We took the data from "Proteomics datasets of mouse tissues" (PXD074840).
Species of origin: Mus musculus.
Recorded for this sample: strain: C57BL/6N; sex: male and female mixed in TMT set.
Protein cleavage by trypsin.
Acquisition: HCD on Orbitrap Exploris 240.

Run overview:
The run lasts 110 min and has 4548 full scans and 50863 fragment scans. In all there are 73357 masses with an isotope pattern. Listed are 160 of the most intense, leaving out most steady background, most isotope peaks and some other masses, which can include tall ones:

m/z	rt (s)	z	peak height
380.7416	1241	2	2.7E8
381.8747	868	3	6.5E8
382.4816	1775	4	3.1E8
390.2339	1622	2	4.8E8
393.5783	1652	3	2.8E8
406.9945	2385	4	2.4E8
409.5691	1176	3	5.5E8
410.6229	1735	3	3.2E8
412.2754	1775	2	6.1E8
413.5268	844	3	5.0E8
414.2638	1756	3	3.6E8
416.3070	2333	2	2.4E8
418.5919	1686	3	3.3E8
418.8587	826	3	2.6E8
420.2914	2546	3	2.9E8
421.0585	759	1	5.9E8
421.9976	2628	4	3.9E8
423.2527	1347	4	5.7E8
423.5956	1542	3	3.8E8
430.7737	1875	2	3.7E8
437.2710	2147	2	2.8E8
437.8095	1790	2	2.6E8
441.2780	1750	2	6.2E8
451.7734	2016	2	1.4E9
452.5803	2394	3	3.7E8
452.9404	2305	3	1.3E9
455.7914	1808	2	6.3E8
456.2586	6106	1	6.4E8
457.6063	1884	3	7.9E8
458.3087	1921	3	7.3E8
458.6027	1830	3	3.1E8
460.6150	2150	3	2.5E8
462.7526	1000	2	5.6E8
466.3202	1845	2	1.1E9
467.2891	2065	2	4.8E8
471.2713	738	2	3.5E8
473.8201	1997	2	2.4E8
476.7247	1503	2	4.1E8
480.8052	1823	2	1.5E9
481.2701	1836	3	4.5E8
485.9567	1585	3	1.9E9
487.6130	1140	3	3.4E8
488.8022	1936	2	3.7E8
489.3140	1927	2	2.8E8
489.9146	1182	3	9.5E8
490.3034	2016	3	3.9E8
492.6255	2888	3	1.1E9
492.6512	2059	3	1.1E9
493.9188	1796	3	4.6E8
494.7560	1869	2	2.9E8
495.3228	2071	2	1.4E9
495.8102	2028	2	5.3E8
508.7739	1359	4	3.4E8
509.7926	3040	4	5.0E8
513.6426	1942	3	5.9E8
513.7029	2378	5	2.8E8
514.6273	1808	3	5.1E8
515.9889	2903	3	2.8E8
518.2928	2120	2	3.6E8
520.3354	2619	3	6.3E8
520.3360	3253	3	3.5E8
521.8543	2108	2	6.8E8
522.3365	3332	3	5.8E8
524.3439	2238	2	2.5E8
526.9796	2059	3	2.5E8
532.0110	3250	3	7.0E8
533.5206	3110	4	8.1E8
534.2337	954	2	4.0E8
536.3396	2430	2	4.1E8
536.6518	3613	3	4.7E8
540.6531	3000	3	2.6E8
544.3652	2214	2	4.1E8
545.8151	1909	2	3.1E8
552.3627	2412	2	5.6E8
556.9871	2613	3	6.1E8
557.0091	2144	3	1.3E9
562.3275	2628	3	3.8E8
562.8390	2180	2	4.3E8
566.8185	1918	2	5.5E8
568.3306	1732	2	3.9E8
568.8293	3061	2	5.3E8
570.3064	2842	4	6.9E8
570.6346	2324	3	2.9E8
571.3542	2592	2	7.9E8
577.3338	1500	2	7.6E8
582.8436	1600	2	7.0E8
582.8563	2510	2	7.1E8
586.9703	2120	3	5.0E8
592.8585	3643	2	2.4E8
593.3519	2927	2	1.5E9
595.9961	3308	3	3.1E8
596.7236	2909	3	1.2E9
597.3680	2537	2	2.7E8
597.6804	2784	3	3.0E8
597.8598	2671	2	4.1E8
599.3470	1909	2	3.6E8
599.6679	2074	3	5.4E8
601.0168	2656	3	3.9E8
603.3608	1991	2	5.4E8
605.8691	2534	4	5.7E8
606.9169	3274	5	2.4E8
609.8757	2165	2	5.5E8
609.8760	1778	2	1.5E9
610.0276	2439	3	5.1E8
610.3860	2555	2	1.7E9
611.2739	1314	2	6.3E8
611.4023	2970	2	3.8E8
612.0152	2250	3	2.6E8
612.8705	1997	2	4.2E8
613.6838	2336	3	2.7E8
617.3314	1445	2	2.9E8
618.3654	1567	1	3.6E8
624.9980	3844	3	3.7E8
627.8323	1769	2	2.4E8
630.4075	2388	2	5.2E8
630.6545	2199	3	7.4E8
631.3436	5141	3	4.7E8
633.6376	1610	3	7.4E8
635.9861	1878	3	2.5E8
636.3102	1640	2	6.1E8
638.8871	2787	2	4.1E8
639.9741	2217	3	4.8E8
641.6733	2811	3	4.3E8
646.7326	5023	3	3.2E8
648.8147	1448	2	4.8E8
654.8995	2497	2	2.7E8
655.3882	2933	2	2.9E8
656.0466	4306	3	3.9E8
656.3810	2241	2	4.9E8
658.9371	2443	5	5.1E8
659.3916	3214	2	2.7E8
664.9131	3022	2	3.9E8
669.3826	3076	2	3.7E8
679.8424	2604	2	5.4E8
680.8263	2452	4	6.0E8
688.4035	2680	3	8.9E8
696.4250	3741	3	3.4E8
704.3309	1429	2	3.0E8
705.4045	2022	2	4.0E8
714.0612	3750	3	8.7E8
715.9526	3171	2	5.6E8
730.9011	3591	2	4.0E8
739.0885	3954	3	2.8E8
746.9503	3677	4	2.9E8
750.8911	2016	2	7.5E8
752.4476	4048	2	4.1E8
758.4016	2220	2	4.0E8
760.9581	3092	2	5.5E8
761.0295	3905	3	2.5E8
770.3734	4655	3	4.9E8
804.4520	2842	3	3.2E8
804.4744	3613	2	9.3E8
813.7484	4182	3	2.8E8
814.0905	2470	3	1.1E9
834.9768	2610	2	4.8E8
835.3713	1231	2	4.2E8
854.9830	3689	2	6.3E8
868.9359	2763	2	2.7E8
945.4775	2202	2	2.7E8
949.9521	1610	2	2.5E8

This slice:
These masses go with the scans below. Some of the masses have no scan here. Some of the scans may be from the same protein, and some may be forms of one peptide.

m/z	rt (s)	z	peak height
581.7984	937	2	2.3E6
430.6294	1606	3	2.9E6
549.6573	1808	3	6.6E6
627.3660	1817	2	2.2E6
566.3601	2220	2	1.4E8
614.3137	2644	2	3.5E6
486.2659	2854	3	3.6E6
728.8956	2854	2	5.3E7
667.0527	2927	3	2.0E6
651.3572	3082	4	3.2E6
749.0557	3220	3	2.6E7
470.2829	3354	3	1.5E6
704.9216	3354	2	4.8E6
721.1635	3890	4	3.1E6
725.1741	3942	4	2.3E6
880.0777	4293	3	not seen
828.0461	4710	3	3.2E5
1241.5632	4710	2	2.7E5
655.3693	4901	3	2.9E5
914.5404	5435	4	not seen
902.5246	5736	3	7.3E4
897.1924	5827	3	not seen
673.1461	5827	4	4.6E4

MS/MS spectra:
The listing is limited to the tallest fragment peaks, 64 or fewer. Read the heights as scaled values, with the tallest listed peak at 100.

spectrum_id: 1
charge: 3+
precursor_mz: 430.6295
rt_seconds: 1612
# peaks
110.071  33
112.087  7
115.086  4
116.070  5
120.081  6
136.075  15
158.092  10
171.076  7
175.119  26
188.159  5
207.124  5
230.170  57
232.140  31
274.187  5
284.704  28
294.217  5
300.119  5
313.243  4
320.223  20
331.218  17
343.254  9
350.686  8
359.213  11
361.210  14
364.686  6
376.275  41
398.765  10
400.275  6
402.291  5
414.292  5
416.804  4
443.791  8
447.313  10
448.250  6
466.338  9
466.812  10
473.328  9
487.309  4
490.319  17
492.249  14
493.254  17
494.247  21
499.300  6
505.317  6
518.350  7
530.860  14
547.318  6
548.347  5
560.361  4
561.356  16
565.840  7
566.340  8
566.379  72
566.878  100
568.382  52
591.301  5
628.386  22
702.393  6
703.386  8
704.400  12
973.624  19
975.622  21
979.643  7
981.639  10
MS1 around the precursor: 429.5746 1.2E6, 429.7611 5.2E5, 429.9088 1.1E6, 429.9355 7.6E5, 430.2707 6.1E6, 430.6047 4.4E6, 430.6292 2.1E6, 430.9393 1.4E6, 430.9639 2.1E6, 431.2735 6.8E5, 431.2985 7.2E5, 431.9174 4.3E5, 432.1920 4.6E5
Leading candidate: no confident match

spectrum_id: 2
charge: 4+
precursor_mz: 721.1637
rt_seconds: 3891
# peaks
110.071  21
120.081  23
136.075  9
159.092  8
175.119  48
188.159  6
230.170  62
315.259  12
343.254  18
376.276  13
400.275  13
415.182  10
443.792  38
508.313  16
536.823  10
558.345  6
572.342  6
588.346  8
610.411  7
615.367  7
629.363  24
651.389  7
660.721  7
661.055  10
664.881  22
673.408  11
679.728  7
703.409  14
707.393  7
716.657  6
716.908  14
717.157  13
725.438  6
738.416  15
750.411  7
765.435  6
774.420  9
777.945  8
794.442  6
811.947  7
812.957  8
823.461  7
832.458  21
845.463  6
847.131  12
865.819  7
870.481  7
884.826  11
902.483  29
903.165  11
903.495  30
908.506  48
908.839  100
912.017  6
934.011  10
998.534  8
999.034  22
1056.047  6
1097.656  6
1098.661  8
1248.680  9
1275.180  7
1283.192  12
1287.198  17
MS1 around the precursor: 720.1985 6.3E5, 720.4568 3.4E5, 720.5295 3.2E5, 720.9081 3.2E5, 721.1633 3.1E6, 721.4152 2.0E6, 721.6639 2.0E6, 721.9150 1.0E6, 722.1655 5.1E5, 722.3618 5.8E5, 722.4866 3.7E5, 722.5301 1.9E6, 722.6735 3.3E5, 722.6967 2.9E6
Leading candidate: [+229.1629]-IAK[+229.1629]DEGANAFFK[+229.1629]GAWSNVLR
Match probability: 99%
Source protein: ADP/ATP translocase 1 (Slc25a4, P48962)
Peak assignments: 120.081 (imm. F) | 159.092 (imm. W) | 175.119 (y1) | 230.170 (tag ion) | 315.259 (a1) | 343.254 (b1) | 443.792 (b4^2) | 508.313 (b5^2) | 536.823 (b6^2) | 572.342 (b7^2) | 588.346 (y5) | 629.363 (b8^2) | 660.721 (b12^3) | 661.055 (b12^3 iso1) | 664.881 (b9^2) | 679.728 (b13^3) | 703.409 (b14^3) | 716.657 (p-H2O^4) | 716.908 (p-NH3^4) | 717.157 (p-NH3^4 iso1) | 738.416 (b10^2) | 765.435 (b15^3) | 774.420 (y6) | 794.442 (b16^3) | 811.947 (b11^2) | 812.957 (y12^2) | 832.458 (b17^3) | 845.463 (y7) | 847.131 (y19^3) | 902.483 (y8) | 934.011 (y15^2) | 998.534 (y16^2) | 1056.047 (y17^2)

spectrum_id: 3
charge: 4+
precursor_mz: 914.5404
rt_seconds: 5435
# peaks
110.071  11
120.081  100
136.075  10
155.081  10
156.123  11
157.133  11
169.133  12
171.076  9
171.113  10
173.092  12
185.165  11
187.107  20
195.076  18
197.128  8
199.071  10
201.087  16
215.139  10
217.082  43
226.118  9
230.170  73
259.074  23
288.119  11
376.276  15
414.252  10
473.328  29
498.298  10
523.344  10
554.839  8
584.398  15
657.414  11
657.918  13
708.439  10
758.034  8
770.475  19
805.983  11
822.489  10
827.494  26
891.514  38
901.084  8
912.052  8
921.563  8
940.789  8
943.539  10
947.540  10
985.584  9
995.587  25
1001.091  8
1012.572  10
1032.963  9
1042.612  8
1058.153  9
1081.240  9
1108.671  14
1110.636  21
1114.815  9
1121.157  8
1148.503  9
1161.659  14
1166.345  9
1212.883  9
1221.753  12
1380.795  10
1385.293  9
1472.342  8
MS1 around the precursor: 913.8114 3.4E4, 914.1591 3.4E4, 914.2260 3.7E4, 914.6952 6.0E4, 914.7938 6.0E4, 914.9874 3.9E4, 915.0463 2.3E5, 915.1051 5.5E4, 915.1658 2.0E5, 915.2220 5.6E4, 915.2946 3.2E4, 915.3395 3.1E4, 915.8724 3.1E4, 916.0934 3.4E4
Leading candidate: [+229.1629]-QLLWGPALLITPVLEPGK[+229.1629]TEVTGYFPK[+229.1629]
Match probability: 90%
Source protein: Lysosomal alpha-glucosidase (Gaa, P70699)
Peak assignments: 120.081 (imm. F) | 136.075 (imm. Y) | 226.118 (GPA internal) | 230.170 (tag ion) | 376.276 (y1) | 473.328 (y2) | 584.398 (b3) | 770.475 (b4) | 827.494 (b5) | 891.514 (y12^2) | 995.587 (b7) | 1012.572 (y14^2) | 1108.671 (b8) | 1110.636 (y16^2) | 1221.753 (b9)

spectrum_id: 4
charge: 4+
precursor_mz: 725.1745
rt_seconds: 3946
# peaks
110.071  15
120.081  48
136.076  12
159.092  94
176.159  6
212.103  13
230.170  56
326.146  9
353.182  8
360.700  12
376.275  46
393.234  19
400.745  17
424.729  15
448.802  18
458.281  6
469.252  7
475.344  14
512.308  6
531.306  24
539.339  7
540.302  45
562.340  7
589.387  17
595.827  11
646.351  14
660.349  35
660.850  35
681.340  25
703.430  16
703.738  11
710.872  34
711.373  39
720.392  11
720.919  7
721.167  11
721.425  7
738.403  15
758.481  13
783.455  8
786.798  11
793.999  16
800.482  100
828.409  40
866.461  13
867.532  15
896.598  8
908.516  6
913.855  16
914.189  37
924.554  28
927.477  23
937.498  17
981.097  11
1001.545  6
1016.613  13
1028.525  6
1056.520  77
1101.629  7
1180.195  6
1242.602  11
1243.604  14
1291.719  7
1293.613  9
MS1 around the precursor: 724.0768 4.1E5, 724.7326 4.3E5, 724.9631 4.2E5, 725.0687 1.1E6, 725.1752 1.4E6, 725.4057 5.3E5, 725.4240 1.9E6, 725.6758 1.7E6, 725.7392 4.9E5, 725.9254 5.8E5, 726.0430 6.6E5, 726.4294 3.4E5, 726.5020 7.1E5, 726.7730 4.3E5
Leading candidate: [+229.1629]-YFPTQALNFAFK[+229.1629]DK[+229.1629]YK[+229.1629]
Match probability: 99%
Source protein: ADP/ATP translocase 1 (Slc25a4, P48962) (or a close relative)
Peak assignments: 120.081 (imm. F) | 136.076 (imm. Y) | 230.170 (tag ion) | 376.275 (y1) | 393.234 (b1) | 448.802 (y3^2) | 512.308 (a2) | 539.339 (y2) | 540.302 (b2) | 720.392 (b4-H2O) | 720.919 (p-NH3^4) | 721.167 (p-NH3^4 iso1) | 738.403 (b4) | 758.481 (y6^2) | 786.798 (y14^3) | 793.999 (y7^2) | 866.461 (b5) | 867.532 (y8^2) | 896.598 (y3) | 924.554 (y9^2) | 937.498 (b6) | 981.097 (y10^2) | 1001.545 (b13^2) | 1016.613 (y11^2)

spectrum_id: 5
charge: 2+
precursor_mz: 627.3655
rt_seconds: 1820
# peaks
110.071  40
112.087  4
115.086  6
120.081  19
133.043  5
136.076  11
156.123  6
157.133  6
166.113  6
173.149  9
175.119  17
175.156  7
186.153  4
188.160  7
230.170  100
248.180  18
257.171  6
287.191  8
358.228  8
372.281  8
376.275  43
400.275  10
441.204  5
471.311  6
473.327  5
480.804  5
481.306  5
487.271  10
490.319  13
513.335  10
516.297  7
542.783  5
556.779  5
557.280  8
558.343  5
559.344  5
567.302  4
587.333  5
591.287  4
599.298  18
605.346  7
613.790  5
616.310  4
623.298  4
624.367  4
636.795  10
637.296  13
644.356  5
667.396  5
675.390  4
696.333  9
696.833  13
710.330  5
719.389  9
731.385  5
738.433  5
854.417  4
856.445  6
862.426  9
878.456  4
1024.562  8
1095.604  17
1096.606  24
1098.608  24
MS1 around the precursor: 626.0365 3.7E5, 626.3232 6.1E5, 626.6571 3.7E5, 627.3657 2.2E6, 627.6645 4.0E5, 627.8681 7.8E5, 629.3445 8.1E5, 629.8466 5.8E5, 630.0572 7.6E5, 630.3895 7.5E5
Leading candidate: [+229.1629]-GTGAAGSFK[+229.1629]
Match probability: 99%
Source protein: Histone H1.1 (H1-1, P43275)
Peak assignments: 120.081 (imm. F) | 230.170 (tag ion) | 287.191 (b1) | 376.275 (y1) | 516.297 (b4) | 587.333 (b5) | 644.356 (b6) | 667.396 (y4) | 731.385 (b7) | 738.433 (y5) | 878.456 (b8)

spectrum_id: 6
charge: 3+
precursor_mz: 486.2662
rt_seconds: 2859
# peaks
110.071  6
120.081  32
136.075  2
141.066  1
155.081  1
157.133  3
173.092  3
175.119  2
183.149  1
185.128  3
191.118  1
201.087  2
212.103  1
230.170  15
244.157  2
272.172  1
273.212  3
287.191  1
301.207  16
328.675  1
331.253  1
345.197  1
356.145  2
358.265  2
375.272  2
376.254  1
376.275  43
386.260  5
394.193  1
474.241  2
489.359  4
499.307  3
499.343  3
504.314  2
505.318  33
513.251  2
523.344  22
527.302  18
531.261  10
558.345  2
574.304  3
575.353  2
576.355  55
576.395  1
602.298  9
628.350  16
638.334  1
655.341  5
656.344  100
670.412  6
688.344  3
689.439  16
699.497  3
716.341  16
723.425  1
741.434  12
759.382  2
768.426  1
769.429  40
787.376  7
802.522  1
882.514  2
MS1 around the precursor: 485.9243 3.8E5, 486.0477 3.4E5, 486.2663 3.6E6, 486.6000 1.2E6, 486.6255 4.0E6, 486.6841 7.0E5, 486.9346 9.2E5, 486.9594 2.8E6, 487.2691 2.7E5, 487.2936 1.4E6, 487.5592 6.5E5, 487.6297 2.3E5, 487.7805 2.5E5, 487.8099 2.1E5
Leading candidate: [+229.1629]-DEGANAFFK[+229.1629]
Match probability: 99%
Source protein: ADP/ATP translocase 1 (Slc25a4, P48962)
Peak assignments: 120.081 (imm. F) | 230.170 (tag ion) | 345.197 (b1) | 358.265 (y1-H2O) | 376.275 (y1) | 474.241 (b2) | 513.251 (b3-H2O) | 523.344 (y2) | 531.261 (b3) | 574.304 (a4) | 602.298 (b4) | 670.412 (y3) | 688.344 (a5) | 716.341 (b5) | 759.382 (a6) | 787.376 (b6)

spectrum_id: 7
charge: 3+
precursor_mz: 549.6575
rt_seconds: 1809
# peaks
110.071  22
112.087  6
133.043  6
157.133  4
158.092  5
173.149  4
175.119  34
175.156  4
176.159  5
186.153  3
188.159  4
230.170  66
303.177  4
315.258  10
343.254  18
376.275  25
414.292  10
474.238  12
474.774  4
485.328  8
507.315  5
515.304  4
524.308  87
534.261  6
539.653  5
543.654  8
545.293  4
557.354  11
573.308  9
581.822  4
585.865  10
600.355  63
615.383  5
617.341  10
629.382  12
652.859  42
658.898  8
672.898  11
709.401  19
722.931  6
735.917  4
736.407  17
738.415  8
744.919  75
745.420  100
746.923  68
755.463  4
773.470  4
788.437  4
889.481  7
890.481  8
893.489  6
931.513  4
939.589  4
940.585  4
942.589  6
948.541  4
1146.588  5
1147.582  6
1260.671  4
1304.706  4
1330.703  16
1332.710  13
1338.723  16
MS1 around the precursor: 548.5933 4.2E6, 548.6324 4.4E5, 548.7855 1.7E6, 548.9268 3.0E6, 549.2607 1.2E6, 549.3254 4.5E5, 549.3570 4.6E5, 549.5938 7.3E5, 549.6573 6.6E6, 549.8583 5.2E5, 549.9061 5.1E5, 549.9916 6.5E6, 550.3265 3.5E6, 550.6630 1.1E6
Leading candidate: [+229.1629]-LAADVGK[+229.1629]GSSQR
Match probability: 99%
Source protein: ADP/ATP translocase 1 (Slc25a4, P48962)
Peak assignments: 112.087 (imm. R-NH3) | 158.092 (y1-NH3) | 175.119 (y1) | 230.170 (tag ion) | 303.177 (y2) | 315.258 (a1) | 343.254 (b1) | 414.292 (b2) | 474.774 (y7^2) | 485.328 (b3) | 515.304 (y8-H2O^2) | 524.308 (y8^2) | 534.261 (y5) | 543.654 (p-H2O^3) | 557.354 (b7^2) | 573.308 (y9-NH3^2) | 581.822 (y9^2) | 585.865 (b8^2) | 600.355 (b4) | 617.341 (y10^2) | 629.382 (b9^2) | 652.859 (y11^2) | 672.898 (b10^2) | 931.513 (y7-NH3) | 948.541 (y7) | 1304.706 (y11)

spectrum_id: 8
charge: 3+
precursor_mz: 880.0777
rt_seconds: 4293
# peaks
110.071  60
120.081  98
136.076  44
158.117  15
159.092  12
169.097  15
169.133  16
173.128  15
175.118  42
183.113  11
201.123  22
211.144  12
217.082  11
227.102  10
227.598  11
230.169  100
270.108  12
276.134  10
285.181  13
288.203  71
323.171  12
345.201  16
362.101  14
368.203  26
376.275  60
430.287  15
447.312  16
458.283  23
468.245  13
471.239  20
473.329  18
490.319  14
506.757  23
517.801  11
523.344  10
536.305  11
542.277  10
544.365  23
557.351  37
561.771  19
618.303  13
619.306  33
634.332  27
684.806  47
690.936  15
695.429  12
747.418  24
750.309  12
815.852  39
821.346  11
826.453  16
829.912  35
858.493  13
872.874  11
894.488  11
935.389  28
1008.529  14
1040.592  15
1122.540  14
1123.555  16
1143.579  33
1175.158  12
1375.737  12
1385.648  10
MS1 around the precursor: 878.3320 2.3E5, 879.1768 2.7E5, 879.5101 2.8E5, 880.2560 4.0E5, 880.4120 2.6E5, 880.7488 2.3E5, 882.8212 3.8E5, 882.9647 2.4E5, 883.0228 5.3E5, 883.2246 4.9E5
Leading candidate: [+229.1629]-RYADESGNMDFDNFISC[+57.0215]LVR
Match probability: 99%
Source protein: Calpain small subunit 1 (Capns1, O88456)
Peak assignments: 120.081 (imm. F) | 136.076 (imm. Y) | 175.118 (y1) | 230.169 (tag ion) | 368.203 (b4^2) | 561.771 (b8^2) | 634.332 (y5) | 684.806 (b10^2) | 747.418 (y6) | 815.852 (b12^2) | 872.874 (b13^2) | 894.488 (y7) | 1008.529 (y8) | 1122.540 (b8) | 1123.555 (y9) | 1385.648 (y11)

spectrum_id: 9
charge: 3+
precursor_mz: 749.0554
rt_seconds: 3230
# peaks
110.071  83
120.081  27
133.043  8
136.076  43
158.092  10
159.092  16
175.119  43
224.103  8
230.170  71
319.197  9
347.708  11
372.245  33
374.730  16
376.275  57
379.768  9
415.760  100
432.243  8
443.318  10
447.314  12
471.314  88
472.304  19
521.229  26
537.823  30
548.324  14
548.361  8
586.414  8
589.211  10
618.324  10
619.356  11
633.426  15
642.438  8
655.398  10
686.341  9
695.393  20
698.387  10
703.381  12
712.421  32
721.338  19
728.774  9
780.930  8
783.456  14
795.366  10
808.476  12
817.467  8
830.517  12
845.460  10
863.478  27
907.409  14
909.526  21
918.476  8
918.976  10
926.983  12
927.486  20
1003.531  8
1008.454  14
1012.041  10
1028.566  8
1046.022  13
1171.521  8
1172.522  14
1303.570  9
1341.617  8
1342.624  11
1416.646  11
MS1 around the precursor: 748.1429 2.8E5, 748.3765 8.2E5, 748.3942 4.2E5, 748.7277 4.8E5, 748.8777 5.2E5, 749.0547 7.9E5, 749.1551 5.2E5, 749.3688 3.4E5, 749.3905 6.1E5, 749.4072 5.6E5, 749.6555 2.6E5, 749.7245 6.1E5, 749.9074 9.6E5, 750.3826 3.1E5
Leading candidate: [+229.1629]-K[+229.1629]GADIMYTGTLDC[+57.0215]WR
Match probability: 99%
Source protein: ADP/ATP translocase 1 (Slc25a4, P48962)
Peak assignments: 133.043 (imm. C(cam)) | 136.076 (imm. Y) | 158.092 (y1-NH3) | 159.092 (imm. W) | 175.119 (y1) | 230.170 (tag ion) | 415.760 (b4^2) | 472.304 (b5^2) | 521.229 (y3) | 537.823 (b6^2) | 619.356 (b7^2) | 698.387 (b9^2) | 830.517 (b4) | 907.409 (y7) | 1008.454 (y8) | 1171.521 (y9)

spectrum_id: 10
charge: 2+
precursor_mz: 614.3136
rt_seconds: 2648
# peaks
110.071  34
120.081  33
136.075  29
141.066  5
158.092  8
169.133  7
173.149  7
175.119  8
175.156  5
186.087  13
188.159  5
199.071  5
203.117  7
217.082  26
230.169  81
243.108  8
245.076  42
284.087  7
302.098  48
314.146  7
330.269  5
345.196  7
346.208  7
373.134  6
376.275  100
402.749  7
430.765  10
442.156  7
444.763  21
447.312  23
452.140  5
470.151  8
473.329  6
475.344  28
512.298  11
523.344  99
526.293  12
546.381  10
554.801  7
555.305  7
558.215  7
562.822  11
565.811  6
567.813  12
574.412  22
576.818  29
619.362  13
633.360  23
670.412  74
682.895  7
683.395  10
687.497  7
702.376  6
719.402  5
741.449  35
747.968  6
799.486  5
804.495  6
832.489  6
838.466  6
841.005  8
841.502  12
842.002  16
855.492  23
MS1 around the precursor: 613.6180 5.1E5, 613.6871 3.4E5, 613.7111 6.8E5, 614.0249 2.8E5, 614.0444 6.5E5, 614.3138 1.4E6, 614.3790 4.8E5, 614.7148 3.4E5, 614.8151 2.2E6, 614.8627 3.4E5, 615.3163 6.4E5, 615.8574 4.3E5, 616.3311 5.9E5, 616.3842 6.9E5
Against scan 6, the neutral mass is about 229.16 Da lighter. The peaks in common include that scan's y1, y2 and y3. Shifted by that mass: scan 6's b2 to 245.076, b3 to 302.098, b4 to 373.134, b6 to 558.215.
Leading candidate: DEGANAFFK[+229.1629]
Match probability: 99%
Source protein: ADP/ATP translocase 1 (Slc25a4, P48962)
Peak assignments: 120.081 (imm. F) | 158.092 (AN-CO internal) | 186.087 (AN internal) | 217.082 (a2) | 230.169 (tag ion) | 243.108 (GAN internal) | 245.076 (b2) | 284.087 (b3-H2O) | 302.098 (b3) | 314.146 (GANA internal) | 373.134 (b4) | 376.275 (y1) | 470.151 (b5-NH3) | 523.344 (y2) | 558.215 (b6) | 670.412 (y3) | 741.449 (y4) | 838.466 (y5-NH3) | 855.492 (y5)

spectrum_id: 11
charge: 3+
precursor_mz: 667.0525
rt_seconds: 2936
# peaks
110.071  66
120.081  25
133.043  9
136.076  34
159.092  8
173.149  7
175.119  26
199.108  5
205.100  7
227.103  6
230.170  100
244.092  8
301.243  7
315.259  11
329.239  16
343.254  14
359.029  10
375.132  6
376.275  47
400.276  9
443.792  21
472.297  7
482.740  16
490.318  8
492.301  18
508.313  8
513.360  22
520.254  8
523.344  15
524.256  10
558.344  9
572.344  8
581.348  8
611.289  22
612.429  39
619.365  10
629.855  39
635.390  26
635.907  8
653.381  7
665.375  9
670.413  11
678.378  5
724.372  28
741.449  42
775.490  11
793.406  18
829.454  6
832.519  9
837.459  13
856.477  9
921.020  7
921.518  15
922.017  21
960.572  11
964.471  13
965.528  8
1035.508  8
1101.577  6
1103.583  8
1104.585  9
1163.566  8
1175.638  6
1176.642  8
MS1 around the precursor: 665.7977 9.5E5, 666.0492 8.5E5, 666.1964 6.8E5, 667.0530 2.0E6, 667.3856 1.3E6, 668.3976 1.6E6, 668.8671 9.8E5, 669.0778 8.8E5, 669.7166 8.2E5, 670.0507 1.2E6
Compared with scan 6, the neutral mass is about 542.36 Da heavier. Shared peaks include that scan's y1, y2 and y3.
Leading candidate: [+229.1629]-IAK[+229.1629]DEGAN[+0.9840]AFFK[+229.1629]
Match probability: 99%
Source protein: ADP/ATP translocase 1 (Slc25a4, P48962)
Peak assignments: 120.081 (imm. F) | 230.170 (tag ion) | 244.092 (GAN[+0.9840] internal) | 315.259 (a1) | 343.254 (b1) | 376.275 (y1) | 443.792 (b4^2) | 508.313 (b5^2) | 523.344 (y2) | 572.344 (b7^2) | 629.855 (b8^2) | 653.381 (y3-NH3) | 665.375 (b9^2) | 670.413 (y3) | 741.449 (y4) | 856.477 (y5)

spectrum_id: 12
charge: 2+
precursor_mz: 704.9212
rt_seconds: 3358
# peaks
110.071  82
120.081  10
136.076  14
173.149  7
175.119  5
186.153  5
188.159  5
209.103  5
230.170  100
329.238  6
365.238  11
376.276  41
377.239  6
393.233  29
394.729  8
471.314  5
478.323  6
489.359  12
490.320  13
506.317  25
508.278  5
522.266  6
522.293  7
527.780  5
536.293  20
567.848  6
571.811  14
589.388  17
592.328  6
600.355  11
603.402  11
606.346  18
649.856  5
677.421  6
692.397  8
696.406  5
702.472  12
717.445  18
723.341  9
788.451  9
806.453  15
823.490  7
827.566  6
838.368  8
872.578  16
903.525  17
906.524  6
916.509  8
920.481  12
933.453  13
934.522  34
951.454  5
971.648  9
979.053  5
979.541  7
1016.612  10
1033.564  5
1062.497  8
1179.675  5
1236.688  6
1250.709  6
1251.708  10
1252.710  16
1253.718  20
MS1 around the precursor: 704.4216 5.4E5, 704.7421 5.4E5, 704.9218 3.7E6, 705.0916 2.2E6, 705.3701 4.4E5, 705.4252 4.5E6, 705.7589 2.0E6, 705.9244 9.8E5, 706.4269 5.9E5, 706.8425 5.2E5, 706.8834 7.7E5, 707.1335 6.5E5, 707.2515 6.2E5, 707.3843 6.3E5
Leading candidate: [+229.1629]-YLWNNIK[+229.1629]
Match probability: 99%
Source protein: Calpain small subunit 1 (Capns1, O88456) (or a close relative)
Peak assignments: 136.076 (imm. Y) | 230.170 (tag ion) | 365.238 (a1) | 376.276 (y1) | 393.233 (b1) | 478.323 (a2) | 489.359 (y2) | 506.317 (b2) | 603.402 (y3) | 692.397 (b3) | 696.406 (p-NH3^2) | 717.445 (y4) | 903.525 (y5) | 920.481 (b5) | 1016.612 (y6) | 1033.564 (b6)

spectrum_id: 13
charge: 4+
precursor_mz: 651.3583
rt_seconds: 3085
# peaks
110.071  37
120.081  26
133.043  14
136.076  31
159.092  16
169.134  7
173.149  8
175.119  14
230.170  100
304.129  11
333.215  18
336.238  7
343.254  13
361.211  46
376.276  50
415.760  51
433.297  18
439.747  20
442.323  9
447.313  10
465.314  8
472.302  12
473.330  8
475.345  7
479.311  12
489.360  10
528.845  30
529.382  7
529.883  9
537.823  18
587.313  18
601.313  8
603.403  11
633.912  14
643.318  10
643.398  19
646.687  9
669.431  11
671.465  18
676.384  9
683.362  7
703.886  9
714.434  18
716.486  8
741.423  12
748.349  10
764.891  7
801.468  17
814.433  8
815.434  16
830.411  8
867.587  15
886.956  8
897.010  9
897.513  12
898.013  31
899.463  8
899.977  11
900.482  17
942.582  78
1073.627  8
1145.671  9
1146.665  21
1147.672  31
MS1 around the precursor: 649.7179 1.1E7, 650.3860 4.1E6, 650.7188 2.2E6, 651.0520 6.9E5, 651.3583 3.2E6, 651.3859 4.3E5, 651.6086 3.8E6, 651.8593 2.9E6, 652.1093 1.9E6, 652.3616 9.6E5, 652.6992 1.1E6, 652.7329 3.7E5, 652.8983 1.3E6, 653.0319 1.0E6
Relative to scan 9, the neutral mass is about 357.26 Da heavier. Shared peaks include that scan's b4^2, b5^2 and b6^2.
Leading candidate: [+229.1629]-K[+229.1629]GADIMYTGTLDC[+57.0215]WRK[+229.1629]
Match probability: 90%
Source protein: ADP/ATP translocase 1 (Slc25a4, P48962)
Peak assignments: 133.043 (imm. C(cam)) | 136.076 (imm. Y) | 159.092 (imm. W) | 230.170 (tag ion) | 376.276 (y1) | 415.760 (b4^2) | 439.747 (y4^2) | 472.302 (b5^2) | 537.823 (b6^2) | 683.362 (y9^2) | 764.891 (y10^2) | 830.411 (y11^2) | 886.956 (y12^2)
Apparently also in the isolation window: [+229.1629]-MPEINIK[+229.1629], 2+, precursor 651.90. Ions: 489.360 (y2) | 603.403 (y3) | 716.486 (y4) | 814.433 (b5) | 942.582 (y6)

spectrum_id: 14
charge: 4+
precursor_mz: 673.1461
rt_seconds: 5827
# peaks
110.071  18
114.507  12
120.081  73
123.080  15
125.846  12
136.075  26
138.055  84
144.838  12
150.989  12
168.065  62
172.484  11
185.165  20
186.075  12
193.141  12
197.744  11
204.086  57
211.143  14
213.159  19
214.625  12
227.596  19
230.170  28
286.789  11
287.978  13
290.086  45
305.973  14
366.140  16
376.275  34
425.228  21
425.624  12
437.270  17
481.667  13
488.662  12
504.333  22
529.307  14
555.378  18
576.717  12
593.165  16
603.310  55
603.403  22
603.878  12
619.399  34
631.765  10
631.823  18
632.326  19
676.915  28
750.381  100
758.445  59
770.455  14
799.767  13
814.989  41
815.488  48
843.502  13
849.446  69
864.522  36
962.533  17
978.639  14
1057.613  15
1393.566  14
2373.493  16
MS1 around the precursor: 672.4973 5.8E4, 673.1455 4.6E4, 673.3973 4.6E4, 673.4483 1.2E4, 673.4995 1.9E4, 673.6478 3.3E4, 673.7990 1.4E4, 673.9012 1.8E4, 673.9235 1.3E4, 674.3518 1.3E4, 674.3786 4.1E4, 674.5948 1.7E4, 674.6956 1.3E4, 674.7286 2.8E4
Leading candidate: [+229.1629]-GMGGAFVLVLYDEIK[+229.1629]K[+229.1629]YV
Match probability: 90%
Source protein: ADP/ATP translocase 1 (Slc25a4, P48962)
Peak assignments: 120.081 (imm. F) | 136.075 (imm. Y) | 230.170 (tag ion) | 603.310 (b5) | 619.399 (y6^2) | 676.915 (y7^2) | 750.381 (b6) | 758.445 (y8^2) | 814.989 (y9^2) | 815.488 (y9^2 iso1) | 849.446 (b7) | 864.522 (y10^2) | 962.533 (b8) | 978.639 (y4-NH3)

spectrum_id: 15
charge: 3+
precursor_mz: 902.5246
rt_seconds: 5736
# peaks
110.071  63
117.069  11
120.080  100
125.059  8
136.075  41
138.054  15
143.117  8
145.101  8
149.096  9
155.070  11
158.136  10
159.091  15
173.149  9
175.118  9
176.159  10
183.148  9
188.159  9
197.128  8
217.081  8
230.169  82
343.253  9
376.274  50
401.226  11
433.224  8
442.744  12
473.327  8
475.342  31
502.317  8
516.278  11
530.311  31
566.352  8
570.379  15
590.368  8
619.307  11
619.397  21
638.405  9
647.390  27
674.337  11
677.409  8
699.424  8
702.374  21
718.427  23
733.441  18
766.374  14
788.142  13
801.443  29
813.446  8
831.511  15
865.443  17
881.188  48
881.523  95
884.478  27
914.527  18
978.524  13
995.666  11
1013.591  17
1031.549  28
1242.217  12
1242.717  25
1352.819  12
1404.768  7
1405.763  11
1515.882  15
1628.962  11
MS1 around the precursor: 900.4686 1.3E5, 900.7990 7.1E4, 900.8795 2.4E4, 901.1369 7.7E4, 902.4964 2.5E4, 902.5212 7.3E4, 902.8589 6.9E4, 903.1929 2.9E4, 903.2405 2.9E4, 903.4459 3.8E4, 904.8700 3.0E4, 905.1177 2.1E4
Compared with scan 14, this peptide measures about 16.00 Da heavier. Shared peaks include that scan's y6^2. Moved by the same mass: scan 14's b5 to 619.307, b6 to 766.374, b7 to 865.443, b8 to 978.524.
Leading candidate: [+229.1629]-GM[+15.9949]GGAFVLVLYDEIK[+229.1629]K[+229.1629]YV
Match probability: 98%
Source protein: ADP/ATP translocase 1 (Slc25a4, P48962)
Peak assignments: 120.080 (imm. F) | 136.075 (imm. Y) | 230.169 (tag ion) | 619.307 (b5) | 619.397 (y6^2) | 638.405 (y3) | 702.374 (b6-CH4SO) | 766.374 (b6) | 801.443 (b7-CH4SO) | 865.443 (b7) | 881.188 (p-CH4SO^3) | 881.523 (p-CH4SO^3 iso1) | 914.527 (b8-CH4SO) | 978.524 (b8) | 995.666 (y4) | 1013.591 (b9-CH4SO) | 1352.819 (y7) | 1404.768 (b12-CH4SO) | 1405.763 (b12-CH4SO iso1) | 1515.882 (y8) | 1628.962 (y9)

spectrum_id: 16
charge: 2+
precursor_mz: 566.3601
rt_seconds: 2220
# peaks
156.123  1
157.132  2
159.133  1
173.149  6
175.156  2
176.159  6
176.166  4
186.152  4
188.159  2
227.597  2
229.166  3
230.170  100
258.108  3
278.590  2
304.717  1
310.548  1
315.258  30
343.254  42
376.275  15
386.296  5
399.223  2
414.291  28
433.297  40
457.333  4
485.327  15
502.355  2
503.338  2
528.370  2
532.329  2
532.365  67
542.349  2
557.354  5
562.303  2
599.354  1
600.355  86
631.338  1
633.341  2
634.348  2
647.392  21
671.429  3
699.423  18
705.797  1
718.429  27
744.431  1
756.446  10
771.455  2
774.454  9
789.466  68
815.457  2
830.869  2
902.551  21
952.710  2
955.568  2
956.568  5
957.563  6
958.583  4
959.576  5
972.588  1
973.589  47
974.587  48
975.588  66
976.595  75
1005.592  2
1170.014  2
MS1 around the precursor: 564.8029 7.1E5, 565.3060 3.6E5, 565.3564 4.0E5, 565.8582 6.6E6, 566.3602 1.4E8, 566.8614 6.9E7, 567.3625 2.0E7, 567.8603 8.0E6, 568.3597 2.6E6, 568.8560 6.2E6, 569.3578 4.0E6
Compared with scan 7, this peptide measures about 515.25 Da lighter. Recurring here: scan 7's b1, b2, b3 and b4. Moved by the same mass: that scan's y7 to 433.297 (y2 here), y11 to 789.466 (y6 here).
Leading candidate: [+229.1629]-LAADVGK[+229.1629]
Match probability: 99%
Source protein: ADP/ATP translocase 1 (Slc25a4, P48962) (or a close relative)
Peak assignments: 230.170 (tag ion) | 258.108 (AAD internal) | 315.258 (a1) | 343.254 (b1) | 376.275 (y1) | 386.296 (a2) | 414.291 (b2) | 433.297 (y2) | 457.333 (a3) | 485.327 (b3) | 532.365 (y3) | 557.354 (p-H2O^2) | 600.355 (b4) | 647.392 (y4) | 671.429 (a5) | 699.423 (b5) | 718.429 (y5) | 756.446 (b6) | 771.455 (y6-H2O) | 789.466 (y6)

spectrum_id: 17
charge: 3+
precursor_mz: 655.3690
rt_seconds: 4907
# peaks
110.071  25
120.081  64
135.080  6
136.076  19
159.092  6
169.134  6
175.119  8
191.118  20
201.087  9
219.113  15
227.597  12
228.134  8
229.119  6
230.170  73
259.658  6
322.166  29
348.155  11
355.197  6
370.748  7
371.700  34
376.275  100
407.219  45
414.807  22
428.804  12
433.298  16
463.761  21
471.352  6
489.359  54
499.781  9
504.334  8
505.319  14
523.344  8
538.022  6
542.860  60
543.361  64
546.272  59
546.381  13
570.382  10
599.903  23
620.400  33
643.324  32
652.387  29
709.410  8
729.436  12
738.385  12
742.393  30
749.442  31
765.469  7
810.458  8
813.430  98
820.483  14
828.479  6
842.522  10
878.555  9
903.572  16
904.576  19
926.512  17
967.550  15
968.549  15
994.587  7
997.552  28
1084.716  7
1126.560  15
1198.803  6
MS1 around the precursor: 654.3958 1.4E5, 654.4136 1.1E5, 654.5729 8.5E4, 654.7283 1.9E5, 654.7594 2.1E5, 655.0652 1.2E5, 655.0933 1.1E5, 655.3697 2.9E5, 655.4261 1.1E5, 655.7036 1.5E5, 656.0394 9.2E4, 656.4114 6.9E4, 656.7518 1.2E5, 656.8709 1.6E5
Leading candidate: [+229.1629]-SNDPVALAFAEMLK[+229.1629]
Match probability: 99%
Source protein: Tropomodulin-2 (Tmod2, Q9JKK7)
Peak assignments: 120.081 (imm. F) | 191.118 (AF-CO internal) | 201.087 (AE internal) | 219.113 (AF internal) | 230.170 (tag ion) | 348.155 (FAE internal) | 376.275 (y1) | 471.352 (y2-H2O) | 489.359 (y2) | 546.272 (b3) | 620.400 (y3) | 643.324 (b4) | 652.387 (y10-H2O^2) | 742.393 (b5) | 749.442 (y4) | 813.430 (b6) | 820.483 (y5) | 926.512 (b7) | 967.550 (y6) | 968.549 (y6 iso1) | 997.552 (b8)

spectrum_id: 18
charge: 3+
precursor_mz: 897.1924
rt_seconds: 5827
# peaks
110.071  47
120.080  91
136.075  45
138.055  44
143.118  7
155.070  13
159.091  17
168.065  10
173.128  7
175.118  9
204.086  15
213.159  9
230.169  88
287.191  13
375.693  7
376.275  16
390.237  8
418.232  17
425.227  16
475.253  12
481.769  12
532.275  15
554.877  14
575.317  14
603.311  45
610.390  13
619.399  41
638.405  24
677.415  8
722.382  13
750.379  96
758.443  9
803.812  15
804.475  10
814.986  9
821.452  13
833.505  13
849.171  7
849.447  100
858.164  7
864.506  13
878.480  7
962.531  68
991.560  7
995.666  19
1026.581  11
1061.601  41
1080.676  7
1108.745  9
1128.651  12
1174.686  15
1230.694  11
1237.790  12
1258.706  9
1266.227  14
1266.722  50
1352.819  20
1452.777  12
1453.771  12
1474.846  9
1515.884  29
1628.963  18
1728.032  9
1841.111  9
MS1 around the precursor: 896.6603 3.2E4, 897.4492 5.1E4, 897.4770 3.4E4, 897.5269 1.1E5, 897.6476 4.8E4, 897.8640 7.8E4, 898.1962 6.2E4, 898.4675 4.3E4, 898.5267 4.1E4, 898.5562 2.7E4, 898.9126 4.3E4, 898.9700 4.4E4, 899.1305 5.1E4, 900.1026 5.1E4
Same neutral mass as scan 14, in a different charge state and at about the same time. The peaks in common include that scan's b5, b6, b7, b8, y6^2, y8^2 and y9^2.
Leading candidate: [+229.1629]-GMGGAFVLVLYDEIK[+229.1629]K[+229.1629]YV
Match probability: 99%
Source protein: ADP/ATP translocase 1 (Slc25a4, P48962)
Peak assignments: 120.080 (imm. F) | 136.075 (imm. Y) | 213.159 (VL internal) | 230.169 (tag ion) | 287.191 (b1) | 390.237 (a2) | 418.232 (b2) | 475.253 (b3) | 532.275 (b4) | 554.877 (y5^2) | 575.317 (a5) | 603.311 (b5) | 610.390 (y6-H2O^2) | 619.399 (y6^2) | 638.405 (y3) | 722.382 (a6) | 750.379 (b6) | 758.443 (y8^2) | 814.986 (y9^2) | 821.452 (a7) | 849.447 (b7) | 962.531 (b8) | 995.666 (y4) | 1026.581 (b15^2) | 1061.601 (b9) | 1108.745 (y5) | 1174.686 (b10) | 1237.790 (y6) | 1352.819 (y7) | 1452.777 (b12) | 1453.771 (b12 iso1) | 1515.884 (y8) | 1628.963 (y9) | 1728.032 (y10) | 1841.111 (y11)

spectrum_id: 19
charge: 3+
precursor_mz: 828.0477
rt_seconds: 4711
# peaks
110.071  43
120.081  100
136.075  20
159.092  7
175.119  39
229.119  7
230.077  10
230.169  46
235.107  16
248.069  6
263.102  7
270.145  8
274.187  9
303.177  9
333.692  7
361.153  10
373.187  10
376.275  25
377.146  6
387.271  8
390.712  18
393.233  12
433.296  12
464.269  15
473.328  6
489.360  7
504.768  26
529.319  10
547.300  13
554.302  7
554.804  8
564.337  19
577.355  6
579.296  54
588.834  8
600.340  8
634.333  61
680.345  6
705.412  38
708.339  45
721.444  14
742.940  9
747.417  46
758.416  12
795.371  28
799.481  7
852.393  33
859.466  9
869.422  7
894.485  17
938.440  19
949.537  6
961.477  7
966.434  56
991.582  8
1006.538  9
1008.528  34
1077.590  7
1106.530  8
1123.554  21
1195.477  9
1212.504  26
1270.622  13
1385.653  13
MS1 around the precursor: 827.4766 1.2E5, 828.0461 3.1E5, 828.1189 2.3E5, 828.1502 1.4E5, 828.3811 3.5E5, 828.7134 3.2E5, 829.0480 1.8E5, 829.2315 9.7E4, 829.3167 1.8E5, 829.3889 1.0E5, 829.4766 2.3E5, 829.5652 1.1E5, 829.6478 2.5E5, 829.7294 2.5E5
Against scan 8, this peptide measures about 156.09 Da lighter. Recurring here: that scan's y1, y5, y6, y7, y8, y9 and y11. Shifted by that mass: that scan's b8 to 966.434 (b7 here).
Leading candidate: [+229.1629]-YADESGNMDFDNFISC[+57.0215]LVR
Match probability: 99%
Source protein: Calpain small subunit 1 (Capns1, O88456)
Peak assignments: 120.081 (imm. F) | 136.075 (imm. Y) | 175.119 (y1) | 230.077 (DN internal) | 230.169 (tag ion) | 235.107 (DF-CO internal) | 248.069 (SC[+57.0215] internal) | 263.102 (DF internal) | 274.187 (y2) | 361.153 (ISC[+57.0215] internal) | 373.187 (C[+57.0215]LV internal) | 377.146 (FDN internal) | 387.271 (y3) | 393.233 (b1) | 464.269 (b2) | 504.768 (y8^2) | 547.300 (y4) | 579.296 (b3) | 634.333 (y5) | 680.345 (a4) | 708.339 (b4) | 747.417 (y6) | 795.371 (b5) | 852.393 (b6) | 894.485 (y7) | 938.440 (a7) | 966.434 (b7) | 1008.528 (y8) | 1106.530 (y9-NH3) | 1123.554 (y9) | 1195.477 (b9-NH3) | 1212.504 (b9) | 1270.622 (y10) | 1385.653 (y11)
Apparently also in the isolation window: [+229.1629]-FLSQPFQVAEVFTGHMGK[+229.1629], 3+, precursor 827.78. Ions: 376.275 (y1) | 433.296 (y2) | 564.337 (y3) | 577.355 (b3) | 705.412 (b4) | 758.416 (y5) | 859.466 (y6) | 949.537 (b6) | 1006.538 (y7) | 1077.590 (b7)

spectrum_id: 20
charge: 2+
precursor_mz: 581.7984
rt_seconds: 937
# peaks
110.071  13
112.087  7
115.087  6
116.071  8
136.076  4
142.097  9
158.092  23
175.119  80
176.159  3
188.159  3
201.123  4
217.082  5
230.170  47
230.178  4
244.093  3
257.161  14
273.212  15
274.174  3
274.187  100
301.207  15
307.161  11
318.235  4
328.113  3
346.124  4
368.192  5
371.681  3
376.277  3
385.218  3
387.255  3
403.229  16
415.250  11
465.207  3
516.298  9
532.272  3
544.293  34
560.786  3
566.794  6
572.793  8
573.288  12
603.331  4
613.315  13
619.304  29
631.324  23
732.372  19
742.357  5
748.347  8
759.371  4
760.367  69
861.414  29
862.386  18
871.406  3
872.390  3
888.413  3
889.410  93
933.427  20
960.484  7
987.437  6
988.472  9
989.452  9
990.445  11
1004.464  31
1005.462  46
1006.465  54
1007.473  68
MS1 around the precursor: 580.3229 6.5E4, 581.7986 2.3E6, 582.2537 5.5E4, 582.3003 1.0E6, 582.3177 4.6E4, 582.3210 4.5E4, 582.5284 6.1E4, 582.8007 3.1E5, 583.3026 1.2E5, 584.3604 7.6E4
Leading candidate: [+229.1629]-ANESEEVR
Match probability: 99%
Source protein: Calpain small subunit 1 (Capns1, O88456)
Peak assignments: 112.087 (imm. R-NH3) | 158.092 (y1-NH3) | 175.119 (y1) | 217.082 (ES internal) | 230.170 (tag ion) | 244.093 (NE internal) | 257.161 (y2-NH3) | 273.212 (a1) | 274.187 (y2) | 301.207 (b1) | 328.113 (ESE-H2O internal) | 346.124 (ESE internal) | 385.218 (y3-H2O) | 387.255 (a2) | 403.229 (y3) | 415.250 (b2) | 516.298 (a3) | 532.272 (y4) | 544.293 (b3) | 572.793 (p-H2O^2) | 573.288 (p-NH3^2) | 603.331 (a4) | 613.315 (b4-H2O) | 619.304 (y5) | 631.324 (b4) | 732.372 (a5) | 742.357 (b5-H2O) | 748.347 (y6) | 760.367 (b5) | 861.414 (a6) | 862.386 (y7) | 871.406 (b6-H2O) | 872.390 (b6-NH3) | 889.410 (b6) | 960.484 (a7) | 988.472 (b7)

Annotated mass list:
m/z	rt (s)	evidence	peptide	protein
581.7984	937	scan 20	[+229.1629]-ANESEEVR	Capns1
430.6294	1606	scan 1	not assigned	-
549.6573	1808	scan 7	[+229.1629]-LAADVGK[+229.1629]GSSQR	Slc25a4
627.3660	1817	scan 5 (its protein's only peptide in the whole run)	[+229.1629]-GTGAAGSFK[+229.1629]	H1-1 (rests on one peptide)
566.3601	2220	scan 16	[+229.1629]-LAADVGK[+229.1629]	Slc25a4 (or a close relative)
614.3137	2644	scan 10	DEGANAFFK[+229.1629]	Slc25a4
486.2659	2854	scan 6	[+229.1629]-DEGANAFFK[+229.1629]	Slc25a4
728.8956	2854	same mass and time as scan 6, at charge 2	[+229.1629]-DEGANAFFK[+229.1629]	Slc25a4
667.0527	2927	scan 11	[+229.1629]-IAK[+229.1629]DEGAN[+0.9840]AFFK[+229.1629]	Slc25a4
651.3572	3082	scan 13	[+229.1629]-K[+229.1629]GADIMYTGTLDC[+57.0215]WRK[+229.1629]	Slc25a4
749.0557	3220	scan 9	[+229.1629]-K[+229.1629]GADIMYTGTLDC[+57.0215]WR	Slc25a4
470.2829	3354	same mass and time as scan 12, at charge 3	[+229.1629]-YLWNNIK[+229.1629]	Capns1 (or a close relative)
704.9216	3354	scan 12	[+229.1629]-YLWNNIK[+229.1629]	Capns1 (or a close relative)
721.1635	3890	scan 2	[+229.1629]-IAK[+229.1629]DEGANAFFK[+229.1629]GAWSNVLR	Slc25a4
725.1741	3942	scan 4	[+229.1629]-YFPTQALNFAFK[+229.1629]DK[+229.1629]YK[+229.1629]	Slc25a4 (or a close relative)
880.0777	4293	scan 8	[+229.1629]-RYADESGNMDFDNFISC[+57.0215]LVR	Capns1
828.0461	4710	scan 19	[+229.1629]-YADESGNMDFDNFISC[+57.0215]LVR	Capns1
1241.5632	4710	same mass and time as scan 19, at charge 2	[+229.1629]-YADESGNMDFDNFISC[+57.0215]LVR	Capns1
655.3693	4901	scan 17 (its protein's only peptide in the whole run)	[+229.1629]-SNDPVALAFAEMLK[+229.1629]	Tmod2 (rests on one peptide)
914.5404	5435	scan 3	[+229.1629]-QLLWGPALLITPVLEPGK[+229.1629]TEVTGYFPK[+229.1629]	Gaa
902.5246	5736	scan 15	[+229.1629]-GM[+15.9949]GGAFVLVLYDEIK[+229.1629]K[+229.1629]YV	Slc25a4
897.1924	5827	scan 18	[+229.1629]-GMGGAFVLVLYDEIK[+229.1629]K[+229.1629]YV	Slc25a4
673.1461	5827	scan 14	[+229.1629]-GMGGAFVLVLYDEIK[+229.1629]K[+229.1629]YV	Slc25a4

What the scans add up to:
- Scans 2, 4, 6, 7, 9, 10, 11, 13, 14, 15, 16 and 18: 9 peptides of ADP/ATP translocase 1 (Slc25a4, P48962). These scans cover residues 81-96, 141-152 and 245-298 of its 298 residues. 2 of the peptides could also come from a close relative.
- Scans 8, 12, 19 and 20: 4 peptides of Calpain small subunit 1 (Capns1, O88456). These scans cover residues 92-99, 166-172 and 216-235 of its 268 residues. 1 of the peptides could also come from a close relative.